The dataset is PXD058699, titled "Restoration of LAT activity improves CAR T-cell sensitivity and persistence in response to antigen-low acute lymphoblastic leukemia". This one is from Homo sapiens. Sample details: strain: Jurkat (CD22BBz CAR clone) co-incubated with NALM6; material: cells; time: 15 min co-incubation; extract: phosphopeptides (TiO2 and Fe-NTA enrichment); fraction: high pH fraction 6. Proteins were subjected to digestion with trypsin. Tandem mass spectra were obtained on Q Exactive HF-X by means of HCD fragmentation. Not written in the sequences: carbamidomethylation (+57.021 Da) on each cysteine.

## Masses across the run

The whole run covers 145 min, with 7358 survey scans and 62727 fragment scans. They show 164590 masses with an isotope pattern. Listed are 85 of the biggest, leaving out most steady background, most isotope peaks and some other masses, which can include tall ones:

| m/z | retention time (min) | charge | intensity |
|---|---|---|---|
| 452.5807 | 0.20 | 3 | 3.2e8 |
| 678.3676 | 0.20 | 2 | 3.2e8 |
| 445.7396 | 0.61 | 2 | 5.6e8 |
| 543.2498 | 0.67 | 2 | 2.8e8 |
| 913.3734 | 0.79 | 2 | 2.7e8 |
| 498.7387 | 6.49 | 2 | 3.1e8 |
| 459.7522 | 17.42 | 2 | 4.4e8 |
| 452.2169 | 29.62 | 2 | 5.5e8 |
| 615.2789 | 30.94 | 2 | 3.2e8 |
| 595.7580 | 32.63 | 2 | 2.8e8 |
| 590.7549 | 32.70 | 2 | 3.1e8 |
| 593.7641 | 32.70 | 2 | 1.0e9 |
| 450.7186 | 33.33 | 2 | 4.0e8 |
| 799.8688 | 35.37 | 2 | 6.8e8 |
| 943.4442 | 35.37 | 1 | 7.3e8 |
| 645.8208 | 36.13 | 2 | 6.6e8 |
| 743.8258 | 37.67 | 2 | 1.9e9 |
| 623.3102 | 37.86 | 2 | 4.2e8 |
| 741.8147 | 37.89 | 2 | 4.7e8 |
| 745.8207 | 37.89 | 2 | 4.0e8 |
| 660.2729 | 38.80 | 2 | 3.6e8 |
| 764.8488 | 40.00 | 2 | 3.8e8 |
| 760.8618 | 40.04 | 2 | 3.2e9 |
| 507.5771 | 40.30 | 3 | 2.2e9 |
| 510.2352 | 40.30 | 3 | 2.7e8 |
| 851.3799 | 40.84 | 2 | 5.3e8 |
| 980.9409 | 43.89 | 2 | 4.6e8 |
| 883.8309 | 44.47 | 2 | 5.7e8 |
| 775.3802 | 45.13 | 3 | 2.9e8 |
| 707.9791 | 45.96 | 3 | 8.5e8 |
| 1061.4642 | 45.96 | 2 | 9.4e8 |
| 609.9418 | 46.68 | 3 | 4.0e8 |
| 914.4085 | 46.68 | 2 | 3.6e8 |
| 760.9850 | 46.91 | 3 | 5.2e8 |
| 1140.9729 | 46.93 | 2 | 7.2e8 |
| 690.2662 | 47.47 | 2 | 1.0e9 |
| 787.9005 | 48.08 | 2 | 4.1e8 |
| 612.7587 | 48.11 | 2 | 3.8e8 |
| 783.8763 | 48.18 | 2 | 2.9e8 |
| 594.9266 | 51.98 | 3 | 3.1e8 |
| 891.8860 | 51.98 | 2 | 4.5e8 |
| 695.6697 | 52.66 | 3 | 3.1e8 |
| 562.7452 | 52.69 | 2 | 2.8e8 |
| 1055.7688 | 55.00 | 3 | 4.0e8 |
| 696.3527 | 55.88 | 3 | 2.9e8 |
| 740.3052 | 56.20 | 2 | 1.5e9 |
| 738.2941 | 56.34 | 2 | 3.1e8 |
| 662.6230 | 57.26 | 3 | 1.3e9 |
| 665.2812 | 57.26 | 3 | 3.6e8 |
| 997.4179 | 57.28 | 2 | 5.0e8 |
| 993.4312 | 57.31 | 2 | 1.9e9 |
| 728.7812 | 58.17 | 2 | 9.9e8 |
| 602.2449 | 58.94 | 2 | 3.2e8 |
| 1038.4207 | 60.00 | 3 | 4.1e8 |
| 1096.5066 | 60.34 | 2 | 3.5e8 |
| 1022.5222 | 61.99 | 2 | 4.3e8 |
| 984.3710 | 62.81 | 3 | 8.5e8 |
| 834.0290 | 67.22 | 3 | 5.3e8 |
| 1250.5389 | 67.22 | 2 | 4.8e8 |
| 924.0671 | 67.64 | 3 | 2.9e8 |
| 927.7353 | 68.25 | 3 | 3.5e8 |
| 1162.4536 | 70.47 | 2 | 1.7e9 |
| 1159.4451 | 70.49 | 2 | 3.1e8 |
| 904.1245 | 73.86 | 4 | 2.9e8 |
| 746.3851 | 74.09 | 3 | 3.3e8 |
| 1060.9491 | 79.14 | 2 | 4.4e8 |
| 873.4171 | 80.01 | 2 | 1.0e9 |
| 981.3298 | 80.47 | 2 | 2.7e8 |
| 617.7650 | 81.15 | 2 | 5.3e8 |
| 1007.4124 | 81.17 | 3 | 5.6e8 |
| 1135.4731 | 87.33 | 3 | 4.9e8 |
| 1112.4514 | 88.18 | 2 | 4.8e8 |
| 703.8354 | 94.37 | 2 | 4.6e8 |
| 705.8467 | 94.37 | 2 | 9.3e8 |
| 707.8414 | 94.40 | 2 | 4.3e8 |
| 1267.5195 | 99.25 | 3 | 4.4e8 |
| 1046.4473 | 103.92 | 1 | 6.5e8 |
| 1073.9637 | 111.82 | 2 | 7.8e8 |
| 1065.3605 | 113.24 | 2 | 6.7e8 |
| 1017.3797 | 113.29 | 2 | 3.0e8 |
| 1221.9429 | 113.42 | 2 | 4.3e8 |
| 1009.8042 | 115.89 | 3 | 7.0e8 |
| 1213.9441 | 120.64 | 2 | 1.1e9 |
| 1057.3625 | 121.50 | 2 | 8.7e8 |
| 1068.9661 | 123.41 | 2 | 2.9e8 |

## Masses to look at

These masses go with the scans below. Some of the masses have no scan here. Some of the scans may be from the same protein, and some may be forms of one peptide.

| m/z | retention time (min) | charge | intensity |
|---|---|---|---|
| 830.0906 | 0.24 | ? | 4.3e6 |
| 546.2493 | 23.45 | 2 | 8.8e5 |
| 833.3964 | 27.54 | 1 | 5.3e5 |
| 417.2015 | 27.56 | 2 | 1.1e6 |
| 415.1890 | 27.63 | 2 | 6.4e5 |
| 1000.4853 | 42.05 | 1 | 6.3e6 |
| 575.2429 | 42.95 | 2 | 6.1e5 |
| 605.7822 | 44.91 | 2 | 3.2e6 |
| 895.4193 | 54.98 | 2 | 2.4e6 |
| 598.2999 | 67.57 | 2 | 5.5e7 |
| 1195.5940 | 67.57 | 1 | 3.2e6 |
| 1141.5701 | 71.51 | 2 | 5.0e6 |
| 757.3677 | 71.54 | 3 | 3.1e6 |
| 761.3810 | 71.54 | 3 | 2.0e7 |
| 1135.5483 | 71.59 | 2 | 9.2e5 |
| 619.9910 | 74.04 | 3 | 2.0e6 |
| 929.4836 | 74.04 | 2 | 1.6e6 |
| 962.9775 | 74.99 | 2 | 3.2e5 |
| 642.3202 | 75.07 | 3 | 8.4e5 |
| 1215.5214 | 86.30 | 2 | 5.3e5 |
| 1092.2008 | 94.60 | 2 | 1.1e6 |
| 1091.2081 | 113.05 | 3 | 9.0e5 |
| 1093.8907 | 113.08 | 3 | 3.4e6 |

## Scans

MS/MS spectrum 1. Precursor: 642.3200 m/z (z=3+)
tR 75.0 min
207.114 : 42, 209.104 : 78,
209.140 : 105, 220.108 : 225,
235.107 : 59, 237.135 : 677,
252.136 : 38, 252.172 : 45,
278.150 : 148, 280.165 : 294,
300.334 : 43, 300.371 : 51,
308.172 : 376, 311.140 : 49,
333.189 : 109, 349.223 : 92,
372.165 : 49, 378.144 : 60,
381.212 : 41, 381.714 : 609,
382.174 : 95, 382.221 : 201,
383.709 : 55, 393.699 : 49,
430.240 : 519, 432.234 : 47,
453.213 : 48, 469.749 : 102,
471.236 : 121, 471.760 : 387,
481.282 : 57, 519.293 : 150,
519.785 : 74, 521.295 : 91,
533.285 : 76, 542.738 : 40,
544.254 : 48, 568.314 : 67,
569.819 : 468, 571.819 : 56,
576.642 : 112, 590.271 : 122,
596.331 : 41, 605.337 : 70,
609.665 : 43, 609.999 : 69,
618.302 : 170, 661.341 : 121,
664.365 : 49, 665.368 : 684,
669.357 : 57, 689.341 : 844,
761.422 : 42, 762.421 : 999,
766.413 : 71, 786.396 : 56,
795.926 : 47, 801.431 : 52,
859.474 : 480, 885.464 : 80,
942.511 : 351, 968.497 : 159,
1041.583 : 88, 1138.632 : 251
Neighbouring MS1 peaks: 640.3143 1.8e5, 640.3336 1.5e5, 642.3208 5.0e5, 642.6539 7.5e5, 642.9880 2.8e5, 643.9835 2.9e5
Suggested sequence: VHAYFAPVT(ph)PPPSVGGSR(+6)
Reliability: confident
From: F-box/LRR-repeat protein 20 (FBXL20, Q96IG2)
Fragment assignments: 481.282 -> y5, 568.314 -> y6, 665.368 -> y7, 333.189 -> y7(2+), 762.421 -> y8, 381.714 -> y8(2+), 859.474 -> y9, 430.240 -> y9(2+), 237.135 -> b2, 308.172 -> b3, 471.236 -> b4, 618.302 -> b5, 689.341 -> b6, 786.396 -> b7, 393.699 -> b7(2+), 885.464 -> b8, 942.511 -> y10-98, 471.760 -> y10-98(2+), 1041.583 -> y11-98, 521.295 -> y11-98(2+), 1138.632 -> y12-98, 569.819 -> y12-98(2+), 605.337 -> y13-98(2+), 795.926 -> y16-98(2+), 968.497 -> b9-98, 533.285 -> b10-98(2+), 209.140 -> a2, 609.665 -> parent-98(3+), 207.114 -> internal AY-28, 209.104 -> internal HA, 235.107 -> internal AY, 311.140 -> internal YF, 372.165 -> internal HAY, 378.144 -> internal PVT(ph), 381.212 -> internal PPSV, 382.174 -> internal AYF, 453.213 -> internal AYFA, 609.999 -> parent-98(3+) 13C

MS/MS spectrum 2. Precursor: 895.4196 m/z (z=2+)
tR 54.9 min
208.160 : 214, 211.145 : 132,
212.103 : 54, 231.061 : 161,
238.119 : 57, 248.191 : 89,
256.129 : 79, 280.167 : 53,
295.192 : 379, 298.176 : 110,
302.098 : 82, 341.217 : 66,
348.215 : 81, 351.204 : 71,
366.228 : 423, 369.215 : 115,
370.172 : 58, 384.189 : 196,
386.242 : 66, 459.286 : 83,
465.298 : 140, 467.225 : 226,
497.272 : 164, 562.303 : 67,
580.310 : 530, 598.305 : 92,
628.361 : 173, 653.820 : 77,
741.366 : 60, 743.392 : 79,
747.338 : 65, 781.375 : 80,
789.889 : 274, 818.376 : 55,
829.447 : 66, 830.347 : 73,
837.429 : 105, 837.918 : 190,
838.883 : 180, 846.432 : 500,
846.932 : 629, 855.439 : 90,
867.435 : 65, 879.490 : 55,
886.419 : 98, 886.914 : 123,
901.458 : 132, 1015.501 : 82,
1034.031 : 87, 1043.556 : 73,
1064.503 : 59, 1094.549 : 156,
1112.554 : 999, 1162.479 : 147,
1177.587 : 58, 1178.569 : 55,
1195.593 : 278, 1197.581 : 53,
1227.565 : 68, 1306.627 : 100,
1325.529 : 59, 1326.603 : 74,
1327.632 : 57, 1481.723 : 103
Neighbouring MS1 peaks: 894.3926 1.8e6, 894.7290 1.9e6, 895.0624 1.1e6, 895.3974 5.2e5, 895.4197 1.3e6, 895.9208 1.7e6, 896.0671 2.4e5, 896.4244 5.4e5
Suggested sequence: LPSAQT(ph)PNGTDYVASGK(+4)
Reliability: confident
From: Protein PRRC2C (PRRC2C, Q9Y520)
Fragment assignments: 208.160 -> y2, 295.192 -> y3, 366.228 -> y4, 465.298 -> y5, 628.361 -> y6, 743.392 -> y7, 901.458 -> y9, 1015.501 -> y10, 1112.554 -> y11, 838.883 -> y16(2+), 211.145 -> b2, 298.176 -> b3, 369.215 -> b4, 497.272 -> b5, 1162.479 -> b11, 348.215 -> y4-18, 1094.549 -> y11-18, 1195.593 -> y12-98, 598.305 -> y12-98(2+), 1481.723 -> y15-98, 741.366 -> y15-98(2+), 789.889 -> y16-98(2+), 280.167 -> b3-18, 351.204 -> b4-18, 580.310 -> b6-98, 1064.503 -> b11-98, 1227.565 -> b12-98, 341.217 -> a4, 846.432 -> parent-98(2+), 886.419 -> parent-18(2+), 886.914 -> parent-17(2+), 212.103 -> internal PN, 238.119 -> internal PSA-18, 256.129 -> internal PSA, 370.172 -> internal PNGT, 384.189 -> internal PSAQ, 846.932 -> parent-98(2+) 13C

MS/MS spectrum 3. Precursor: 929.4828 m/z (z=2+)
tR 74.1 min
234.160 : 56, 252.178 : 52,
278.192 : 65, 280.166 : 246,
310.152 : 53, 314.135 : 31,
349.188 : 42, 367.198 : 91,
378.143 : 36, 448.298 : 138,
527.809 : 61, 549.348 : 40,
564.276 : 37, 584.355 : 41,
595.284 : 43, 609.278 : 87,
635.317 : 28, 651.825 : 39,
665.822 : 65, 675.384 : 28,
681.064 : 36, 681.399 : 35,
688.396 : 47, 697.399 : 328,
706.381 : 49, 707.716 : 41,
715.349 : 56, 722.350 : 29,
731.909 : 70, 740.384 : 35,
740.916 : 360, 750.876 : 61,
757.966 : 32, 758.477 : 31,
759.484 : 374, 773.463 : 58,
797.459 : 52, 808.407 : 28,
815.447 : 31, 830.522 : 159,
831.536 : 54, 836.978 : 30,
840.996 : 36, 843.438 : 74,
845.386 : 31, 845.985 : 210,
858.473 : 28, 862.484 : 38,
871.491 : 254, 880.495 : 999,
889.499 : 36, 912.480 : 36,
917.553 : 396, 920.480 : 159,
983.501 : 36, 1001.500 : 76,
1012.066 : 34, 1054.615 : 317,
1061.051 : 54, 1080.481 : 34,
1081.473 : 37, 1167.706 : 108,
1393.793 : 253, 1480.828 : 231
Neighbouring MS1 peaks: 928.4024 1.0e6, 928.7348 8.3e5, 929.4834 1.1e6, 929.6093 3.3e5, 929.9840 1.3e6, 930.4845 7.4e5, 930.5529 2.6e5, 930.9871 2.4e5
Suggested sequence: S(ph)PISPELHSAPLTPVAR(+6)
Reliability: confident
From: KAT8 regulatory NSL complex subunit 1 (KANSL1, Q7Z3B3)
Fragment assignments: 252.178 -> y2, 448.298 -> y4, 549.348 -> y5, 759.484 -> y7, 830.522 -> y8, 917.553 -> y9, 1054.615 -> y10, 527.809 -> y10(2+), 1167.706 -> y11, 584.355 -> y11(2+), 1393.793 -> y13, 697.399 -> y13(2+), 1480.828 -> y14, 740.916 -> y14(2+), 797.459 -> y15(2+), 845.985 -> y16(2+), 378.143 -> b3, 688.396 -> y13-18(2+), 731.909 -> y14-18(2+), 836.978 -> y16-18(2+), 280.166 -> b3-98, 367.198 -> b4-98, 706.381 -> b7-98, 843.438 -> b8-98, 1001.500 -> b10-98, 1081.473 -> b10-18, 880.495 -> parent-98(2+), 920.480 -> parent-18(2+), 314.135 -> internal SPE, 564.276 -> internal PELHS, 635.317 -> internal PELHSA

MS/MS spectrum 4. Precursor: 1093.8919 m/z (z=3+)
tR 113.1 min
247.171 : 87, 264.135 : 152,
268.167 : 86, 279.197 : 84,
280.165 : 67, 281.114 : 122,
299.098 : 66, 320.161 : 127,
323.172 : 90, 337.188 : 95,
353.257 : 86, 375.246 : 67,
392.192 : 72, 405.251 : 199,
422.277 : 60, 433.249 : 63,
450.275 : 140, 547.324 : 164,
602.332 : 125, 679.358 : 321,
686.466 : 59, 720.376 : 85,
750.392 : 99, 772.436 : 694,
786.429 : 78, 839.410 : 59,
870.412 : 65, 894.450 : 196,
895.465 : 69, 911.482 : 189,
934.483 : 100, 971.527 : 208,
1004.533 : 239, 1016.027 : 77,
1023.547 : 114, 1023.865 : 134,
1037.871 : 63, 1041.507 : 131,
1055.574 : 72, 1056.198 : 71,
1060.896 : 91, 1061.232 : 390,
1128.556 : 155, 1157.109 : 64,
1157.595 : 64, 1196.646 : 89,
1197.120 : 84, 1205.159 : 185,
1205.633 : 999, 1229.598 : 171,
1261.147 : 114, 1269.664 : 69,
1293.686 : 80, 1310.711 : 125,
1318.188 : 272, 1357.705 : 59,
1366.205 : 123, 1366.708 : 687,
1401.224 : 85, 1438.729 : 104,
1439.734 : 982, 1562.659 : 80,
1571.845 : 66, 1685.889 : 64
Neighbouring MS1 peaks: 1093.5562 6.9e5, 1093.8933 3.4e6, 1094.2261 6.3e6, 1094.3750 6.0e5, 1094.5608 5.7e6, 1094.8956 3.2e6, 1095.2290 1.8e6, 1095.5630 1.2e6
Suggested sequence: LGPIS(ph)PPQPPSVSAWNK(+4)PLTSFGSAPSSEGAK(+4)
Reliability: confident
From: Protein PRRC2C (PRRC2C, Q9Y520)
Fragment assignments: 279.197 -> y3, 679.358 -> y7, 750.392 -> y8, 894.450 -> y10, 1041.507 -> y11, 1128.556 -> y12, 1229.598 -> y13, 1439.734 -> y15, 720.376 -> y15(2+), 1571.845 -> y16, 786.429 -> y16(2+), 1685.889 -> y17, 1157.109 -> y23(2+), 1205.633 -> y24(2+), 1269.664 -> y25(2+), 1318.188 -> y26(2+), 1366.708 -> y27(2+), 1056.198 -> y31(3+), 268.167 -> b3, 870.412 -> b8, 1196.646 -> y24-18(2+), 1197.120 -> y24-17(2+), 1261.147 -> y25-17(2+), 1357.705 -> y27-18(2+), 1401.224 -> y28-98(2+), 450.275 -> b5-98, 547.324 -> b6-98, 772.436 -> b8-98, 1310.711 -> b14-98, 1061.232 -> parent-98(3+), 247.171 -> internal NK(+4), 323.172 -> internal PPQ, 433.249 -> internal WNK(+4)

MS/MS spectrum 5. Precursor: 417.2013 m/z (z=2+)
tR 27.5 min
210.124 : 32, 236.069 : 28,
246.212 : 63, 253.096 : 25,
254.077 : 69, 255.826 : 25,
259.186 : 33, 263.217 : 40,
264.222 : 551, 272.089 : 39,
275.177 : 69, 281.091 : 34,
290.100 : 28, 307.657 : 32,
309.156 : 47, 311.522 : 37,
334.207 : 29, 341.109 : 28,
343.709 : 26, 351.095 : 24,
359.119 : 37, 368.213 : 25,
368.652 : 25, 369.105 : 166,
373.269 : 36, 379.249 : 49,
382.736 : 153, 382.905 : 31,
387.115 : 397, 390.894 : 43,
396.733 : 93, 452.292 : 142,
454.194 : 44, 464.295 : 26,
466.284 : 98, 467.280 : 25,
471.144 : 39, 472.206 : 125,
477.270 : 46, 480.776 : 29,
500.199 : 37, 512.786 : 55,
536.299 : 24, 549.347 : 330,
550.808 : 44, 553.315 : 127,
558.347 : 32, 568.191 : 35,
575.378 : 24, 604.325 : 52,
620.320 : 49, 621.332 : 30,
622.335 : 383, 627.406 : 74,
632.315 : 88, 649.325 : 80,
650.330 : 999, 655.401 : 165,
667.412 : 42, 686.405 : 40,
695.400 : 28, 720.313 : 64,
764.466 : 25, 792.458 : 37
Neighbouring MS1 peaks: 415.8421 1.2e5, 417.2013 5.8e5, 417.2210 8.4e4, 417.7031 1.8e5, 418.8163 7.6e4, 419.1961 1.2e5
Suggested sequence: LS(ph)SSDLK(+4)
Reliability: confident
From: TBC1 domain family member 31 (TBC1D31, Q96DN5)
Fragment assignments: 264.222 -> y2, 379.249 -> y3, 466.284 -> y4, 553.315 -> y5, 720.313 -> y6, 281.091 -> b2, 246.212 -> y2-18, 622.335 -> y6-98, 472.206 -> b5-98, 253.096 -> a2, 368.213 -> parent-98(2+), 272.089 -> internal SSD-18, 290.100 -> internal SSD

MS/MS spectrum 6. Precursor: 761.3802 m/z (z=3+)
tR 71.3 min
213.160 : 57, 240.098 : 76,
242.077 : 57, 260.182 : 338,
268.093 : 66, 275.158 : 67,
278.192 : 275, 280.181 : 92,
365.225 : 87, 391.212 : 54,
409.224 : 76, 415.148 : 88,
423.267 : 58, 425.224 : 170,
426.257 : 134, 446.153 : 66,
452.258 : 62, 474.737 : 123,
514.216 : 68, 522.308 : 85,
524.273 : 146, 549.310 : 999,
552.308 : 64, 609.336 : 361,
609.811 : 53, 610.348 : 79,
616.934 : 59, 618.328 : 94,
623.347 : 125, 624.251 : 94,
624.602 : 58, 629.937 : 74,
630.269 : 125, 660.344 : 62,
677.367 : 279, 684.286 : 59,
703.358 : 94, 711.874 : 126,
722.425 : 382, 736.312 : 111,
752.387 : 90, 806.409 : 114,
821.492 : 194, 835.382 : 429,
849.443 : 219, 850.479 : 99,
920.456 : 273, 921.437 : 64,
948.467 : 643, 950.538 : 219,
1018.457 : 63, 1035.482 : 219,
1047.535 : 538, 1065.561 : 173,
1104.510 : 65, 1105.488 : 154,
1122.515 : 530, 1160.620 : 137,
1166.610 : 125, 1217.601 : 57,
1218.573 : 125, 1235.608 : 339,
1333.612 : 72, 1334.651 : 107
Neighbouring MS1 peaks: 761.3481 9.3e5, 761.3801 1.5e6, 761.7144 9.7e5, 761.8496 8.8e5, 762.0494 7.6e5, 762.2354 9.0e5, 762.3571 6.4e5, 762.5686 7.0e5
Suggested sequence: R(+6)PPS(ph)PDVIVLSDNEQPSSPR(+6)
Reliability: confident
From: Transcriptional repressor p66-alpha (GATAD2A, Q86YP4)
Fragment assignments: 278.192 -> y2, 365.225 -> y3, 452.258 -> y4, 549.310 -> y5, 275.158 -> y5(2+), 677.367 -> y6, 806.409 -> y7, 920.456 -> y8, 1035.482 -> y9, 1122.515 -> y10, 1235.608 -> y11, 260.182 -> b2, 736.312 -> b6, 835.382 -> b7, 948.467 -> b8, 474.737 -> b8(2+), 1047.535 -> b9, 524.273 -> b9(2+), 1160.620 -> b10, 660.344 -> y6-17, 1018.457 -> y9-17, 1104.510 -> y10-18, 1105.488 -> y10-17, 1218.573 -> y11-17, 426.257 -> b4-98, 213.160 -> internal VI, 446.153 -> internal SDNE

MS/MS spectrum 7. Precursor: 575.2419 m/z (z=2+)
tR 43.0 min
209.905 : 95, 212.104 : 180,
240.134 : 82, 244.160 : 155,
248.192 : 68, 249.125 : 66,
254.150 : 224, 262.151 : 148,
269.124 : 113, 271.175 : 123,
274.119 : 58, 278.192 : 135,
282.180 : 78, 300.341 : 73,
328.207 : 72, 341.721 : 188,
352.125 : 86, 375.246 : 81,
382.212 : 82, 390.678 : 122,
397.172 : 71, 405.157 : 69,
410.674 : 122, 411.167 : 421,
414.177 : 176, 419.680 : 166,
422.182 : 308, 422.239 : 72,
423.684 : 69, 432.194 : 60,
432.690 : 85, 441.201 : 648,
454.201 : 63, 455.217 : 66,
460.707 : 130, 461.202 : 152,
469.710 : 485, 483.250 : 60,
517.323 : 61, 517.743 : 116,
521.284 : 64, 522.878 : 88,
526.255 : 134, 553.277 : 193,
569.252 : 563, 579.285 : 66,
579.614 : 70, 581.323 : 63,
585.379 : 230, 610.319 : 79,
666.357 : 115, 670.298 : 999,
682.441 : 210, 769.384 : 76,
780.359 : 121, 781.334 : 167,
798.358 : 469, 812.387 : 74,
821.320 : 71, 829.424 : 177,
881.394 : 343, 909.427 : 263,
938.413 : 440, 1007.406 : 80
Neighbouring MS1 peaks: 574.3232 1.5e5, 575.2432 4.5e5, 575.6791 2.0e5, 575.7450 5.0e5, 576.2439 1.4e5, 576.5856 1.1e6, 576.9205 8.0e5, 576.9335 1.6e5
Suggested sequence: LGT(ph)QTFCSR
Reliability: confident
From: Extended synaptotagmin-1 (ESYT1, Q9BSJ8)
Fragment assignments: 262.151 -> y2, 422.182 -> y3, 569.252 -> y4, 670.298 -> y5, 798.358 -> y6, 352.125 -> b3, 405.157 -> y3-17, 781.334 -> y6-17, 390.678 -> y6-18(2+), 881.394 -> y7-98, 441.201 -> y7-98(2+), 938.413 -> y8-98, 469.710 -> y8-98(2+), 254.150 -> b3-98, 382.212 -> b4-98, 526.255 -> parent-98(2+), 249.125 -> internal TF

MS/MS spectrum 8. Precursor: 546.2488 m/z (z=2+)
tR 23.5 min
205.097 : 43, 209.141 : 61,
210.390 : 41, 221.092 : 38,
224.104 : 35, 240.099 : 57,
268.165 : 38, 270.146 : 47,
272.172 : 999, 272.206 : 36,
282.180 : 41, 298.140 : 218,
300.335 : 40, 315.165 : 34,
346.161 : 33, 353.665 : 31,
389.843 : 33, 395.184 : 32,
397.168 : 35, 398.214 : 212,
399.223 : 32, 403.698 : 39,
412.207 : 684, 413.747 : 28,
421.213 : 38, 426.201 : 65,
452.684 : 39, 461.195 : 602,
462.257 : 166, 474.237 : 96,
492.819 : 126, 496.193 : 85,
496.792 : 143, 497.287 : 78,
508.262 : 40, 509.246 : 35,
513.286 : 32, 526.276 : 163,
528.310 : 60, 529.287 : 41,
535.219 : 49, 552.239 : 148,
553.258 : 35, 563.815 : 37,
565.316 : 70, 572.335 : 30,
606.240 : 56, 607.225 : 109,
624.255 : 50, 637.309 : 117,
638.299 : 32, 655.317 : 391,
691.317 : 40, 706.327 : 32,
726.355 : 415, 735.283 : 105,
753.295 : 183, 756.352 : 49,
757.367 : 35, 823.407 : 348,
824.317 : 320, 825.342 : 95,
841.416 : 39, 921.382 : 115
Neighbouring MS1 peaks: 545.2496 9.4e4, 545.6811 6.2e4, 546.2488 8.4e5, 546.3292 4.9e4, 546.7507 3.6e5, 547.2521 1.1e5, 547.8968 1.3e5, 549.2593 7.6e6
Suggested sequence: not identified

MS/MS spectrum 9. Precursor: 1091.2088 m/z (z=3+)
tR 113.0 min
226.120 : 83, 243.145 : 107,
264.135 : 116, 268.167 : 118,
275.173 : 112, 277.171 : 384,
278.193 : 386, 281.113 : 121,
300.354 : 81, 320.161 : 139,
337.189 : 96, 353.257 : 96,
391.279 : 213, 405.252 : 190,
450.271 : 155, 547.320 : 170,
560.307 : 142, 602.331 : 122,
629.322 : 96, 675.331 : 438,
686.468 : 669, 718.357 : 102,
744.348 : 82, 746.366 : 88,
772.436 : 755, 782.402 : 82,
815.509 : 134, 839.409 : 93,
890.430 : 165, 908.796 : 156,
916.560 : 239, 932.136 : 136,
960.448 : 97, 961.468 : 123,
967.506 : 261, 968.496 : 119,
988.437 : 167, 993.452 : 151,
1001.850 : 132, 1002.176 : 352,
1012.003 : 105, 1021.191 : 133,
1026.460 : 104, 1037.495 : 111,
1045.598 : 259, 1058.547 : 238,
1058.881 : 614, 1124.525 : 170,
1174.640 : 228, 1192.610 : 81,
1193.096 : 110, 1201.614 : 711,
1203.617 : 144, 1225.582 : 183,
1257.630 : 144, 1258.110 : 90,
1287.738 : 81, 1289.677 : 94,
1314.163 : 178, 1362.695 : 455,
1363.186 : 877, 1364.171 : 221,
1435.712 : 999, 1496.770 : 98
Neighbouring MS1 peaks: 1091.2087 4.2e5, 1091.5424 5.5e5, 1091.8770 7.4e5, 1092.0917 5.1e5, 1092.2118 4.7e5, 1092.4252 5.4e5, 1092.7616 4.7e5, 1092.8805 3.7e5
Relative to scan 4, the neutral mass is about 8.05 Da lighter. Recurring here: that scan's b3. Shifted by that mass, divided by the ion's charge: that scan's y16(2+) to 782.402, y24(2+) to 1201.614, y26(2+) to 1314.163, y27(2+) to 1362.695.
Suggested sequence: LGPIS(ph)PPQPPSVSAWNKPLTSFGSAPSSEGAK
Reliability: fairly confident
From: Protein PRRC2C (PRRC2C, Q9Y520)
Fragment assignments: 275.173 -> y3, 675.331 -> y7, 746.366 -> y8, 890.430 -> y10, 1037.495 -> y11, 1124.525 -> y12, 1225.582 -> y13, 1435.712 -> y15, 718.357 -> y15(2+), 782.402 -> y16(2+), 1201.614 -> y24(2+), 1314.163 -> y26(2+), 1362.695 -> y27(2+), 268.167 -> b3, 1192.610 -> y24-18(2+), 1193.096 -> y24-17(2+), 450.271 -> b5-98, 547.320 -> b6-98, 772.436 -> b8-98, 1496.770 -> b15-98, 1058.547 -> parent-98(3+), 226.120 -> internal PQ, 243.145 -> internal NK, 1058.881 -> parent-98(3+) 13C, 1363.186 -> y27(2+) 13C

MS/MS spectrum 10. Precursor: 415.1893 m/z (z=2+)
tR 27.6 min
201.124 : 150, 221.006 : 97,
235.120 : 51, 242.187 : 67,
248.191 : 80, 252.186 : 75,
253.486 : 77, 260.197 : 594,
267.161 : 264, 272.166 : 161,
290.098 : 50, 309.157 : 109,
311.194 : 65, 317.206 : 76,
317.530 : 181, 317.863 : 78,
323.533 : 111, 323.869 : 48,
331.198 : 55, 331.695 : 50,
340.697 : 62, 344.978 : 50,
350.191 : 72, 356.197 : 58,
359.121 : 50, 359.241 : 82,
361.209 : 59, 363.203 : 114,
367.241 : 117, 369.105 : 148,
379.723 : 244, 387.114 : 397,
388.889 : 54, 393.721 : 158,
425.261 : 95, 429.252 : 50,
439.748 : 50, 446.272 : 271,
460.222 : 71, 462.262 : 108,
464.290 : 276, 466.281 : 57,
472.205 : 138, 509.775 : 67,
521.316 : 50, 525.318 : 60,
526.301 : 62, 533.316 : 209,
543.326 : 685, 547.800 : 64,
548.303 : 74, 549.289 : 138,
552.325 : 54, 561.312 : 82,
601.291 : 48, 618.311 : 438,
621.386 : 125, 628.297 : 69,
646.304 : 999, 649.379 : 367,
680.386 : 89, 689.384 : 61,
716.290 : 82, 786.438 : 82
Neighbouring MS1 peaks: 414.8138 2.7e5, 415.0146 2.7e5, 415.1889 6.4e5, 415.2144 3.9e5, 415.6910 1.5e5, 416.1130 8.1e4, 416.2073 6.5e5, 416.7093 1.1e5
Against scan 5, the neutral mass is about 4.02 Da lighter. Moved by the same mass: that scan's y2 to 260.197, y4 to 462.262, y5 to 549.289, y6 to 716.290.
Suggested sequence: LS(ph)SSDLK
Reliability: leaning
Close rivals: LSS(ph)SDLK, doubtful
From: TBC1 domain family member 31 (TBC1D31, Q96DN5), if the peptide is right
Fragment assignments, assuming the first: 260.197 -> y2, 462.262 -> y4, 549.289 -> y5, 716.290 -> y6, 242.187 -> y2-18, 618.311 -> y6-98, 472.205 -> b5-98

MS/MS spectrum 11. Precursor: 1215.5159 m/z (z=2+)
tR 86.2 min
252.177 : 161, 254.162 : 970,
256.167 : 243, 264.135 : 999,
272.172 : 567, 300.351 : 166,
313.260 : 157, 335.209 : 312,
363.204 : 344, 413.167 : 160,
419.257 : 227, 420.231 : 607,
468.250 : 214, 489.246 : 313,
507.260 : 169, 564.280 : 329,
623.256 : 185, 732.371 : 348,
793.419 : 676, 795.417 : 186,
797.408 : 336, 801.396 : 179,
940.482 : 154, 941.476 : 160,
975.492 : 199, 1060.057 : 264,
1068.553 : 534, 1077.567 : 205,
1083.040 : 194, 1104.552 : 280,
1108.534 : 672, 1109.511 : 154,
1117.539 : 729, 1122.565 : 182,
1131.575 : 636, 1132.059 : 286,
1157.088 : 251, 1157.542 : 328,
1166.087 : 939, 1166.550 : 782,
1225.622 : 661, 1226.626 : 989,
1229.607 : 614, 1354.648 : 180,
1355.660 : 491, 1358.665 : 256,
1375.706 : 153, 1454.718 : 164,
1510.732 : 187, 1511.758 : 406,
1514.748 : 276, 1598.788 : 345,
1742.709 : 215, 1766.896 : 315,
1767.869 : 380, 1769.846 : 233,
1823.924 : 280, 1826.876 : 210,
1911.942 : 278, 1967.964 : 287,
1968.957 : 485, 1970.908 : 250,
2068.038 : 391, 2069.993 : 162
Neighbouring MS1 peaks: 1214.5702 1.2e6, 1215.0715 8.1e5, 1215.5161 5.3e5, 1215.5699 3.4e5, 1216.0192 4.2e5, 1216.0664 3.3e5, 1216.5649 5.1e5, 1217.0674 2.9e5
Suggested sequence: RPPS(ph)PDVIVLS(ph)DNEQPSS(ph)PR
Reliability: tentative
From: Transcriptional repressor p66-alpha (GATAD2A, Q86YP4), if the peptide is right
Fragment assignments: 272.172 -> y2, 623.256 -> y5, 254.162 -> b2, 420.231 -> b4-98

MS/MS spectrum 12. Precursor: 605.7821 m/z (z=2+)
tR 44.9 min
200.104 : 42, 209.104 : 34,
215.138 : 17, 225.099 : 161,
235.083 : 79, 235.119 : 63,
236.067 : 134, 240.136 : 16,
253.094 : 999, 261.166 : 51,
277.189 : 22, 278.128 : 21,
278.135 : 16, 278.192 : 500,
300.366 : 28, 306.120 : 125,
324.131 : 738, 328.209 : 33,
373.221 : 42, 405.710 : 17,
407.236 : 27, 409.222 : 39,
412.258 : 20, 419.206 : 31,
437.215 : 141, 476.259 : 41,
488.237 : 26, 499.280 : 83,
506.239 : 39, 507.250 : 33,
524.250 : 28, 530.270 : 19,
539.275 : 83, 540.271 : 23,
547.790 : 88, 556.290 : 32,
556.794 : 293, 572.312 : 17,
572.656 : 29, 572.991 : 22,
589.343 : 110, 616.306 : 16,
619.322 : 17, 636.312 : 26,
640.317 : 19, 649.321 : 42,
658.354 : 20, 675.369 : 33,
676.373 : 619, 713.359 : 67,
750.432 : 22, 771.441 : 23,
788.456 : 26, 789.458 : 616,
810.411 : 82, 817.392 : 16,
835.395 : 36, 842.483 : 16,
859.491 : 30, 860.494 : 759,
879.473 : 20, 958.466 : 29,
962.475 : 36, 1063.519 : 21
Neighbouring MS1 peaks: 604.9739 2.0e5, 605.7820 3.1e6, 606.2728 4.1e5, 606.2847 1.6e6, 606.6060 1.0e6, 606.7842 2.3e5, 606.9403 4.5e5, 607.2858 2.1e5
Suggested sequence: DHAISLS(ph)EPR(+6)
Reliability: confident
From: Protein PRRC2C (PRRC2C, Q9Y520)
Fragment assignments: 278.192 -> y2, 407.236 -> y3, 958.466 -> y8, 253.094 -> b2, 324.131 -> b3, 437.215 -> b4, 524.250 -> b5, 261.166 -> y2-17, 476.259 -> y4-98, 589.343 -> y5-98, 676.373 -> y6-98, 789.458 -> y7-98, 860.494 -> y8-98, 499.280 -> y9-98(2+), 235.083 -> b2-18, 306.120 -> b3-18, 419.206 -> b4-18, 506.239 -> b5-18, 619.322 -> b6-18, 835.395 -> b8-98, 225.099 -> a2, 409.222 -> a4, 556.794 -> parent-98(2+), 209.104 -> internal HA

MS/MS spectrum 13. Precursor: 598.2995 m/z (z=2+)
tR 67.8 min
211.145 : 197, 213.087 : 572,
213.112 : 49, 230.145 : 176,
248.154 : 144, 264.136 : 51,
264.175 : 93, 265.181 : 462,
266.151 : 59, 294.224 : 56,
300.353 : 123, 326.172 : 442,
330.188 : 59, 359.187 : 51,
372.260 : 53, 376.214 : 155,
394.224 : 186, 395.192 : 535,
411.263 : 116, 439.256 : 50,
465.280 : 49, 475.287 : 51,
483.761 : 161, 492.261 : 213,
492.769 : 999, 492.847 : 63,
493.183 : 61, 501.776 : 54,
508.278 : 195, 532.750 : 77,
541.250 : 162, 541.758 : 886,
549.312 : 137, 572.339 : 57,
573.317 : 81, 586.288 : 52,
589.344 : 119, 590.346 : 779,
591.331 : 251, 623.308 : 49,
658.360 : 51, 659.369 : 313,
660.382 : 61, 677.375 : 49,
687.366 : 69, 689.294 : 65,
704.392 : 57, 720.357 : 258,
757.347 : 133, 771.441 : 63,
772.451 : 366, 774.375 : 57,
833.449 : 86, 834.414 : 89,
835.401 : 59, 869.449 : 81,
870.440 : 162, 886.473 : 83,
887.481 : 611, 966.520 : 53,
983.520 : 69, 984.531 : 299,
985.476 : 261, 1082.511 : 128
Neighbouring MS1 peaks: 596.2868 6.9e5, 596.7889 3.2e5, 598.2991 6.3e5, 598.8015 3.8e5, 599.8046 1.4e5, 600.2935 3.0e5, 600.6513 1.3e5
Suggested sequence: LPDLS(ph)PVENK(+4)
Reliability: confident
From: Protein PRRC2C (PRRC2C, Q9Y520)
Fragment assignments: 265.181 -> y2, 394.224 -> y3, 590.346 -> y5, 757.347 -> y6, 1082.511 -> y9, 541.758 -> y9(2+), 211.145 -> b2, 326.172 -> b3, 439.256 -> b4, 248.154 -> y2-17, 376.214 -> y3-18, 475.287 -> y4-18, 572.339 -> y5-18, 573.317 -> y5-17, 659.369 -> y6-98, 330.188 -> y6-98(2+), 772.451 -> y7-98, 887.481 -> y8-98, 984.531 -> y9-98, 492.769 -> y9-98(2+), 532.750 -> y9-18(2+), 508.278 -> b5-98, 704.392 -> b7-98, 833.449 -> b8-98, 411.263 -> a4, 549.312 -> parent-98(2+), 213.087 -> internal PD, 689.294 -> internal PDLS(ph)PV

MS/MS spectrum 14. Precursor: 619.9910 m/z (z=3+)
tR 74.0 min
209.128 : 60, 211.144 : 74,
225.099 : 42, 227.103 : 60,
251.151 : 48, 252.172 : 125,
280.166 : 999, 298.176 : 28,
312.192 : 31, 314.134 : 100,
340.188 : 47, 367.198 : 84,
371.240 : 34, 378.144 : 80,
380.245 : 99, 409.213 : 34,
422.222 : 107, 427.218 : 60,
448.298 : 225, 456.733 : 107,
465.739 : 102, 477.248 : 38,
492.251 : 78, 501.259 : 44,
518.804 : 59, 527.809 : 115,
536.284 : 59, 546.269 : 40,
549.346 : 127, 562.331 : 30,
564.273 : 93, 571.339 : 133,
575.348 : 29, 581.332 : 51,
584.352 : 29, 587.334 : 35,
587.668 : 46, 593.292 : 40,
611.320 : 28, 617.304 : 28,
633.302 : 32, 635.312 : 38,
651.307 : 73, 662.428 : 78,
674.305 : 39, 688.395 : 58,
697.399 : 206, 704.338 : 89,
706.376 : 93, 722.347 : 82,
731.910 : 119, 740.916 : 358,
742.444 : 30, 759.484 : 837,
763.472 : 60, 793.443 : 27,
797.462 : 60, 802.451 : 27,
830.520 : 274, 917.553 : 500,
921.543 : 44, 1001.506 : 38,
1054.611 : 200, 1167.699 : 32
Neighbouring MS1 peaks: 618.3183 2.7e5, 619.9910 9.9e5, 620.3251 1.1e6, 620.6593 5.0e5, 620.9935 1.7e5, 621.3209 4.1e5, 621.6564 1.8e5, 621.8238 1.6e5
The same neutral mass as scan 3, in a different charge state and at about the same time. Recurring here: that scan's y9, y10, y10(2+), y11, y11(2+), y13(2+), y14(2+) and y15(2+).
Suggested sequence: S(ph)PISPELHSAPLTPVAR(+6)
Reliability: confident
From: KAT8 regulatory NSL complex subunit 1 (KANSL1, Q7Z3B3)
Fragment assignments: 448.298 -> y4, 549.346 -> y5, 662.428 -> y6, 759.484 -> y7, 380.245 -> y7(2+), 830.520 -> y8, 917.553 -> y9, 1054.611 -> y10, 527.809 -> y10(2+), 1167.699 -> y11, 584.352 -> y11(2+), 697.399 -> y13(2+), 740.916 -> y14(2+), 797.462 -> y15(2+), 378.144 -> b3, 371.240 -> y7-18(2+), 518.804 -> y10-18(2+), 575.348 -> y11-18(2+), 688.395 -> y13-18(2+), 731.910 -> y14-18(2+), 280.166 -> b3-98, 367.198 -> b4-98, 593.292 -> b6-98, 706.376 -> b7-98, 422.222 -> b8-98(2+), 465.739 -> b9-98(2+), 1001.506 -> b10-98, 501.259 -> b10-98(2+), 587.334 -> parent-98(3+), 211.144 -> internal PI, 225.099 -> internal HS, 227.103 -> internal PE, 251.151 -> internal LH, 298.176 -> internal PIS, 312.192 -> internal PLT, 314.134 -> internal SPE, 340.188 -> internal PEL, 427.218 -> internal ISPE, 477.248 -> internal PELH, 635.312 -> internal PELHSA, 587.668 -> parent-98(3+) 13C

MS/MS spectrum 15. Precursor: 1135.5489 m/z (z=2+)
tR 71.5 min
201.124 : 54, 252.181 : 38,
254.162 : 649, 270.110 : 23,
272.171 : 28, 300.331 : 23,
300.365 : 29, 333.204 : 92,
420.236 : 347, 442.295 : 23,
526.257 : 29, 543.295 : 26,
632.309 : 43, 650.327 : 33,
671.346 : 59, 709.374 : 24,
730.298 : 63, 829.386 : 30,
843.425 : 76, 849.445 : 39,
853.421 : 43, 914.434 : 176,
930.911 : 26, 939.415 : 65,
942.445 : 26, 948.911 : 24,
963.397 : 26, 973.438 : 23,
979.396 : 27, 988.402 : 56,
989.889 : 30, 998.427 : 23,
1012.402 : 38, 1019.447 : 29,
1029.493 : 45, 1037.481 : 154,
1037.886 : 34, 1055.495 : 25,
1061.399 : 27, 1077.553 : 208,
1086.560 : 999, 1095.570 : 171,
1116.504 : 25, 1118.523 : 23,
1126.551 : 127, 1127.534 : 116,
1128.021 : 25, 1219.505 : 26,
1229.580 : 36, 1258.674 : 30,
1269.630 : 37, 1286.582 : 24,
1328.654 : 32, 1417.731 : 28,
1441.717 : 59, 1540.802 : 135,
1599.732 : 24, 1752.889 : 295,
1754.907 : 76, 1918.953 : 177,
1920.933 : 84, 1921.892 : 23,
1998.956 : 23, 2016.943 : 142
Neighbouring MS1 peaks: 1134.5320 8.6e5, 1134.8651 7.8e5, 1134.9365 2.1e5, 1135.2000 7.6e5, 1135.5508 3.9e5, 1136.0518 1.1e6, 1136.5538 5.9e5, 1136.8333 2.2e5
Suggested sequence: RPPS(ph)PDVIVLSDNEQPSSPR
Reliability: fairly confident
Close rivals: PRPS(ph)PDVIVLSDNEQPSSPR, doubtful
From: Transcriptional repressor p66-alpha (GATAD2A, Q86YP4)
Fragment assignments, assuming the first: 272.171 -> y2, 543.295 -> y5, 671.346 -> y6, 914.434 -> y8, 1116.504 -> y10, 1229.580 -> y11, 1328.654 -> y12, 1441.717 -> y13, 1540.802 -> y14, 1752.889 -> y16, 2016.943 -> y18, 254.162 -> b2, 730.298 -> b6, 942.445 -> b8, 1599.732 -> b14, 1998.956 -> b18, 526.257 -> y5-17, 1918.953 -> y18-98, 333.204 -> b3-18, 420.236 -> b4-98, 632.309 -> b6-98, 1258.674 -> b12-98, 1086.560 -> parent-98(2+), 1126.551 -> parent-18(2+), 201.124 -> internal LS

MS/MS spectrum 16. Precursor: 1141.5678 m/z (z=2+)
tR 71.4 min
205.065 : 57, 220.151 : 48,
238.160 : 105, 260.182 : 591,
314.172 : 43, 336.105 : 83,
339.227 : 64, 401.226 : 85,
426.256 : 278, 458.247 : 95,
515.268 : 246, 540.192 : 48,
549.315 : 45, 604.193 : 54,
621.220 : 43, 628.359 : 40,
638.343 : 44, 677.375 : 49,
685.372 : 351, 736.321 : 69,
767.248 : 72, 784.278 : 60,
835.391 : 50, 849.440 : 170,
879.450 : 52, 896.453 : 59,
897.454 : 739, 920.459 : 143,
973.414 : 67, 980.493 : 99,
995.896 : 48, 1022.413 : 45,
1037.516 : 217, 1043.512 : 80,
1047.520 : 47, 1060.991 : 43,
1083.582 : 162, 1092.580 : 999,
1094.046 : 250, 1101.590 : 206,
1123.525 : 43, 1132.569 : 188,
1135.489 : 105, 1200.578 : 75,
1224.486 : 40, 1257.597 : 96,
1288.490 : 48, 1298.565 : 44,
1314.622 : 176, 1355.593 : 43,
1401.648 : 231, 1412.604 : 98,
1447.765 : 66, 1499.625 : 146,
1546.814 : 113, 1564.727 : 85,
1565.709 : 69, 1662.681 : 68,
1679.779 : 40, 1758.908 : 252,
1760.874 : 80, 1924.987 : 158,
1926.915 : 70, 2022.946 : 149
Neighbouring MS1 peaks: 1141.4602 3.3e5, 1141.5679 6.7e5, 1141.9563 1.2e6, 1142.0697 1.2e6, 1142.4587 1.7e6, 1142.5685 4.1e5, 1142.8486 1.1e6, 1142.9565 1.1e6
Same neutral mass as scan 6, at another charge and at about the same time. Shared peaks include scan 6's b2, b6, b7, b9, y5, y6 and y8.
Suggested sequence: R(+6)PPS(ph)PDVIVLSDNEQPSSPR(+6)
Reliability: leaning
Close rivals: PR(+6)PS(ph)PDVIVLSDNEQPSSPR(+6), doubtful
From: Transcriptional repressor p66-alpha (GATAD2A, Q86YP4), if the peptide is right
Fragment assignments, assuming the first: 549.315 -> y5, 677.375 -> y6, 920.459 -> y8, 1447.765 -> y13, 1546.814 -> y14, 1758.908 -> y16, 2022.946 -> y18, 260.182 -> b2, 736.321 -> b6, 835.391 -> b7, 1047.520 -> b9, 1924.987 -> y18-98, 339.227 -> b3-18, 426.256 -> b4-98, 638.343 -> b6-98, 1092.580 -> parent-98(2+), 1132.569 -> parent-18(2+)

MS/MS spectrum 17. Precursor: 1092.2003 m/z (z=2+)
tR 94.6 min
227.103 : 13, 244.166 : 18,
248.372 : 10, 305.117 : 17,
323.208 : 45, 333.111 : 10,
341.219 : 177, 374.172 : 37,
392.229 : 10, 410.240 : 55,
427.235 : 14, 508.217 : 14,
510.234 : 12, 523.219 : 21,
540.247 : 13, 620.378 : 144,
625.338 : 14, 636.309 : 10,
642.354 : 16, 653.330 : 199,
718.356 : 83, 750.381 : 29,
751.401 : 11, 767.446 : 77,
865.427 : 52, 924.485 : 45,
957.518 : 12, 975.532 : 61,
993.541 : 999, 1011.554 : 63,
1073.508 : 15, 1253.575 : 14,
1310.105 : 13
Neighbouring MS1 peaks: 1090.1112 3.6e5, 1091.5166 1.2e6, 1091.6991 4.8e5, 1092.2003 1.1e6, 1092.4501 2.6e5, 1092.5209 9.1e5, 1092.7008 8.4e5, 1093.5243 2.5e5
Suggested sequence: none found

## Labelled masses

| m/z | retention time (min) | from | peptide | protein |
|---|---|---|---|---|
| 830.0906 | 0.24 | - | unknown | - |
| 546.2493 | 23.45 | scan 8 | unknown | - |
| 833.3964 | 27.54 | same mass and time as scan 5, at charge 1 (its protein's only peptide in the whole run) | LS(ph)SSDLK(+4) | TBC1D31 (rests on one peptide) |
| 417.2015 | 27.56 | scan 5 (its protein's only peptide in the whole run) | LS(ph)SSDLK(+4) | TBC1D31 (rests on one peptide) |
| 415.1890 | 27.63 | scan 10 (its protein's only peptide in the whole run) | LS(ph)SSDLK (uncertain) | TBC1D31, if the peptide is right (rests on one peptide) |
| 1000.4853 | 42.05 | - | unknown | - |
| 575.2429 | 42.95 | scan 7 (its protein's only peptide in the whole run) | LGT(ph)QTFCSR | ESYT1 (rests on one peptide) |
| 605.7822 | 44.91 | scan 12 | DHAISLS(ph)EPR(+6) | PRRC2C |
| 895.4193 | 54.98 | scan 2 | LPSAQT(ph)PNGTDYVASGK(+4) | PRRC2C |
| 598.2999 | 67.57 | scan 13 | LPDLS(ph)PVENK(+4) | PRRC2C |
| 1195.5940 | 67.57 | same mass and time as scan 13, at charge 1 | LPDLS(ph)PVENK(+4) | PRRC2C |
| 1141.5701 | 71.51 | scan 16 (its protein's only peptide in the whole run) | R(+6)PPS(ph)PDVIVLSDNEQPSSPR(+6) (uncertain) | GATAD2A, if the peptide is right (rests on one peptide) |
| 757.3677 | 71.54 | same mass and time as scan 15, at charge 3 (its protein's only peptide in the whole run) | RPPS(ph)PDVIVLSDNEQPSSPR | GATAD2A (rests on one peptide) |
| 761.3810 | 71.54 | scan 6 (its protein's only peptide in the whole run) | R(+6)PPS(ph)PDVIVLSDNEQPSSPR(+6) | GATAD2A (rests on one peptide) |
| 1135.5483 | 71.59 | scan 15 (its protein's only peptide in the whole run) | RPPS(ph)PDVIVLSDNEQPSSPR | GATAD2A (rests on one peptide) |
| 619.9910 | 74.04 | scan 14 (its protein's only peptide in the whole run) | S(ph)PISPELHSAPLTPVAR(+6) | KANSL1 (rests on one peptide) |
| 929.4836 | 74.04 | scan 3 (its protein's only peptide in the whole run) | S(ph)PISPELHSAPLTPVAR(+6) | KANSL1 (rests on one peptide) |
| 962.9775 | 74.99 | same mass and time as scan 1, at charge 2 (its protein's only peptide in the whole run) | VHAYFAPVT(ph)PPPSVGGSR(+6) | FBXL20 (rests on one peptide) |
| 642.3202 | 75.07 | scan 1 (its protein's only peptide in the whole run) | VHAYFAPVT(ph)PPPSVGGSR(+6) | FBXL20 (rests on one peptide) |
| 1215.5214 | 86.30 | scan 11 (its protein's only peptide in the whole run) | RPPS(ph)PDVIVLS(ph)DNEQPSS(ph)PR (only a guess) | GATAD2A, if the peptide is right (rests on one peptide) |
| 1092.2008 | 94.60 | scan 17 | unknown | - |
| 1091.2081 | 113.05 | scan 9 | LGPIS(ph)PPQPPSVSAWNKPLTSFGSAPSSEGAK | PRRC2C |
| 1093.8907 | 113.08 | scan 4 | LGPIS(ph)PPQPPSVSAWNK(+4)PLTSFGSAPSSEGAK(+4) | PRRC2C |

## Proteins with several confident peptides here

- Scans 2, 4, 9, 12 and 13: 4 peptides of Protein PRRC2C (PRRC2C, Q9Y520). These scans cover residues 795-804, 1960-1976, 2009-2040 and 2101-2110 of its 2896 residues.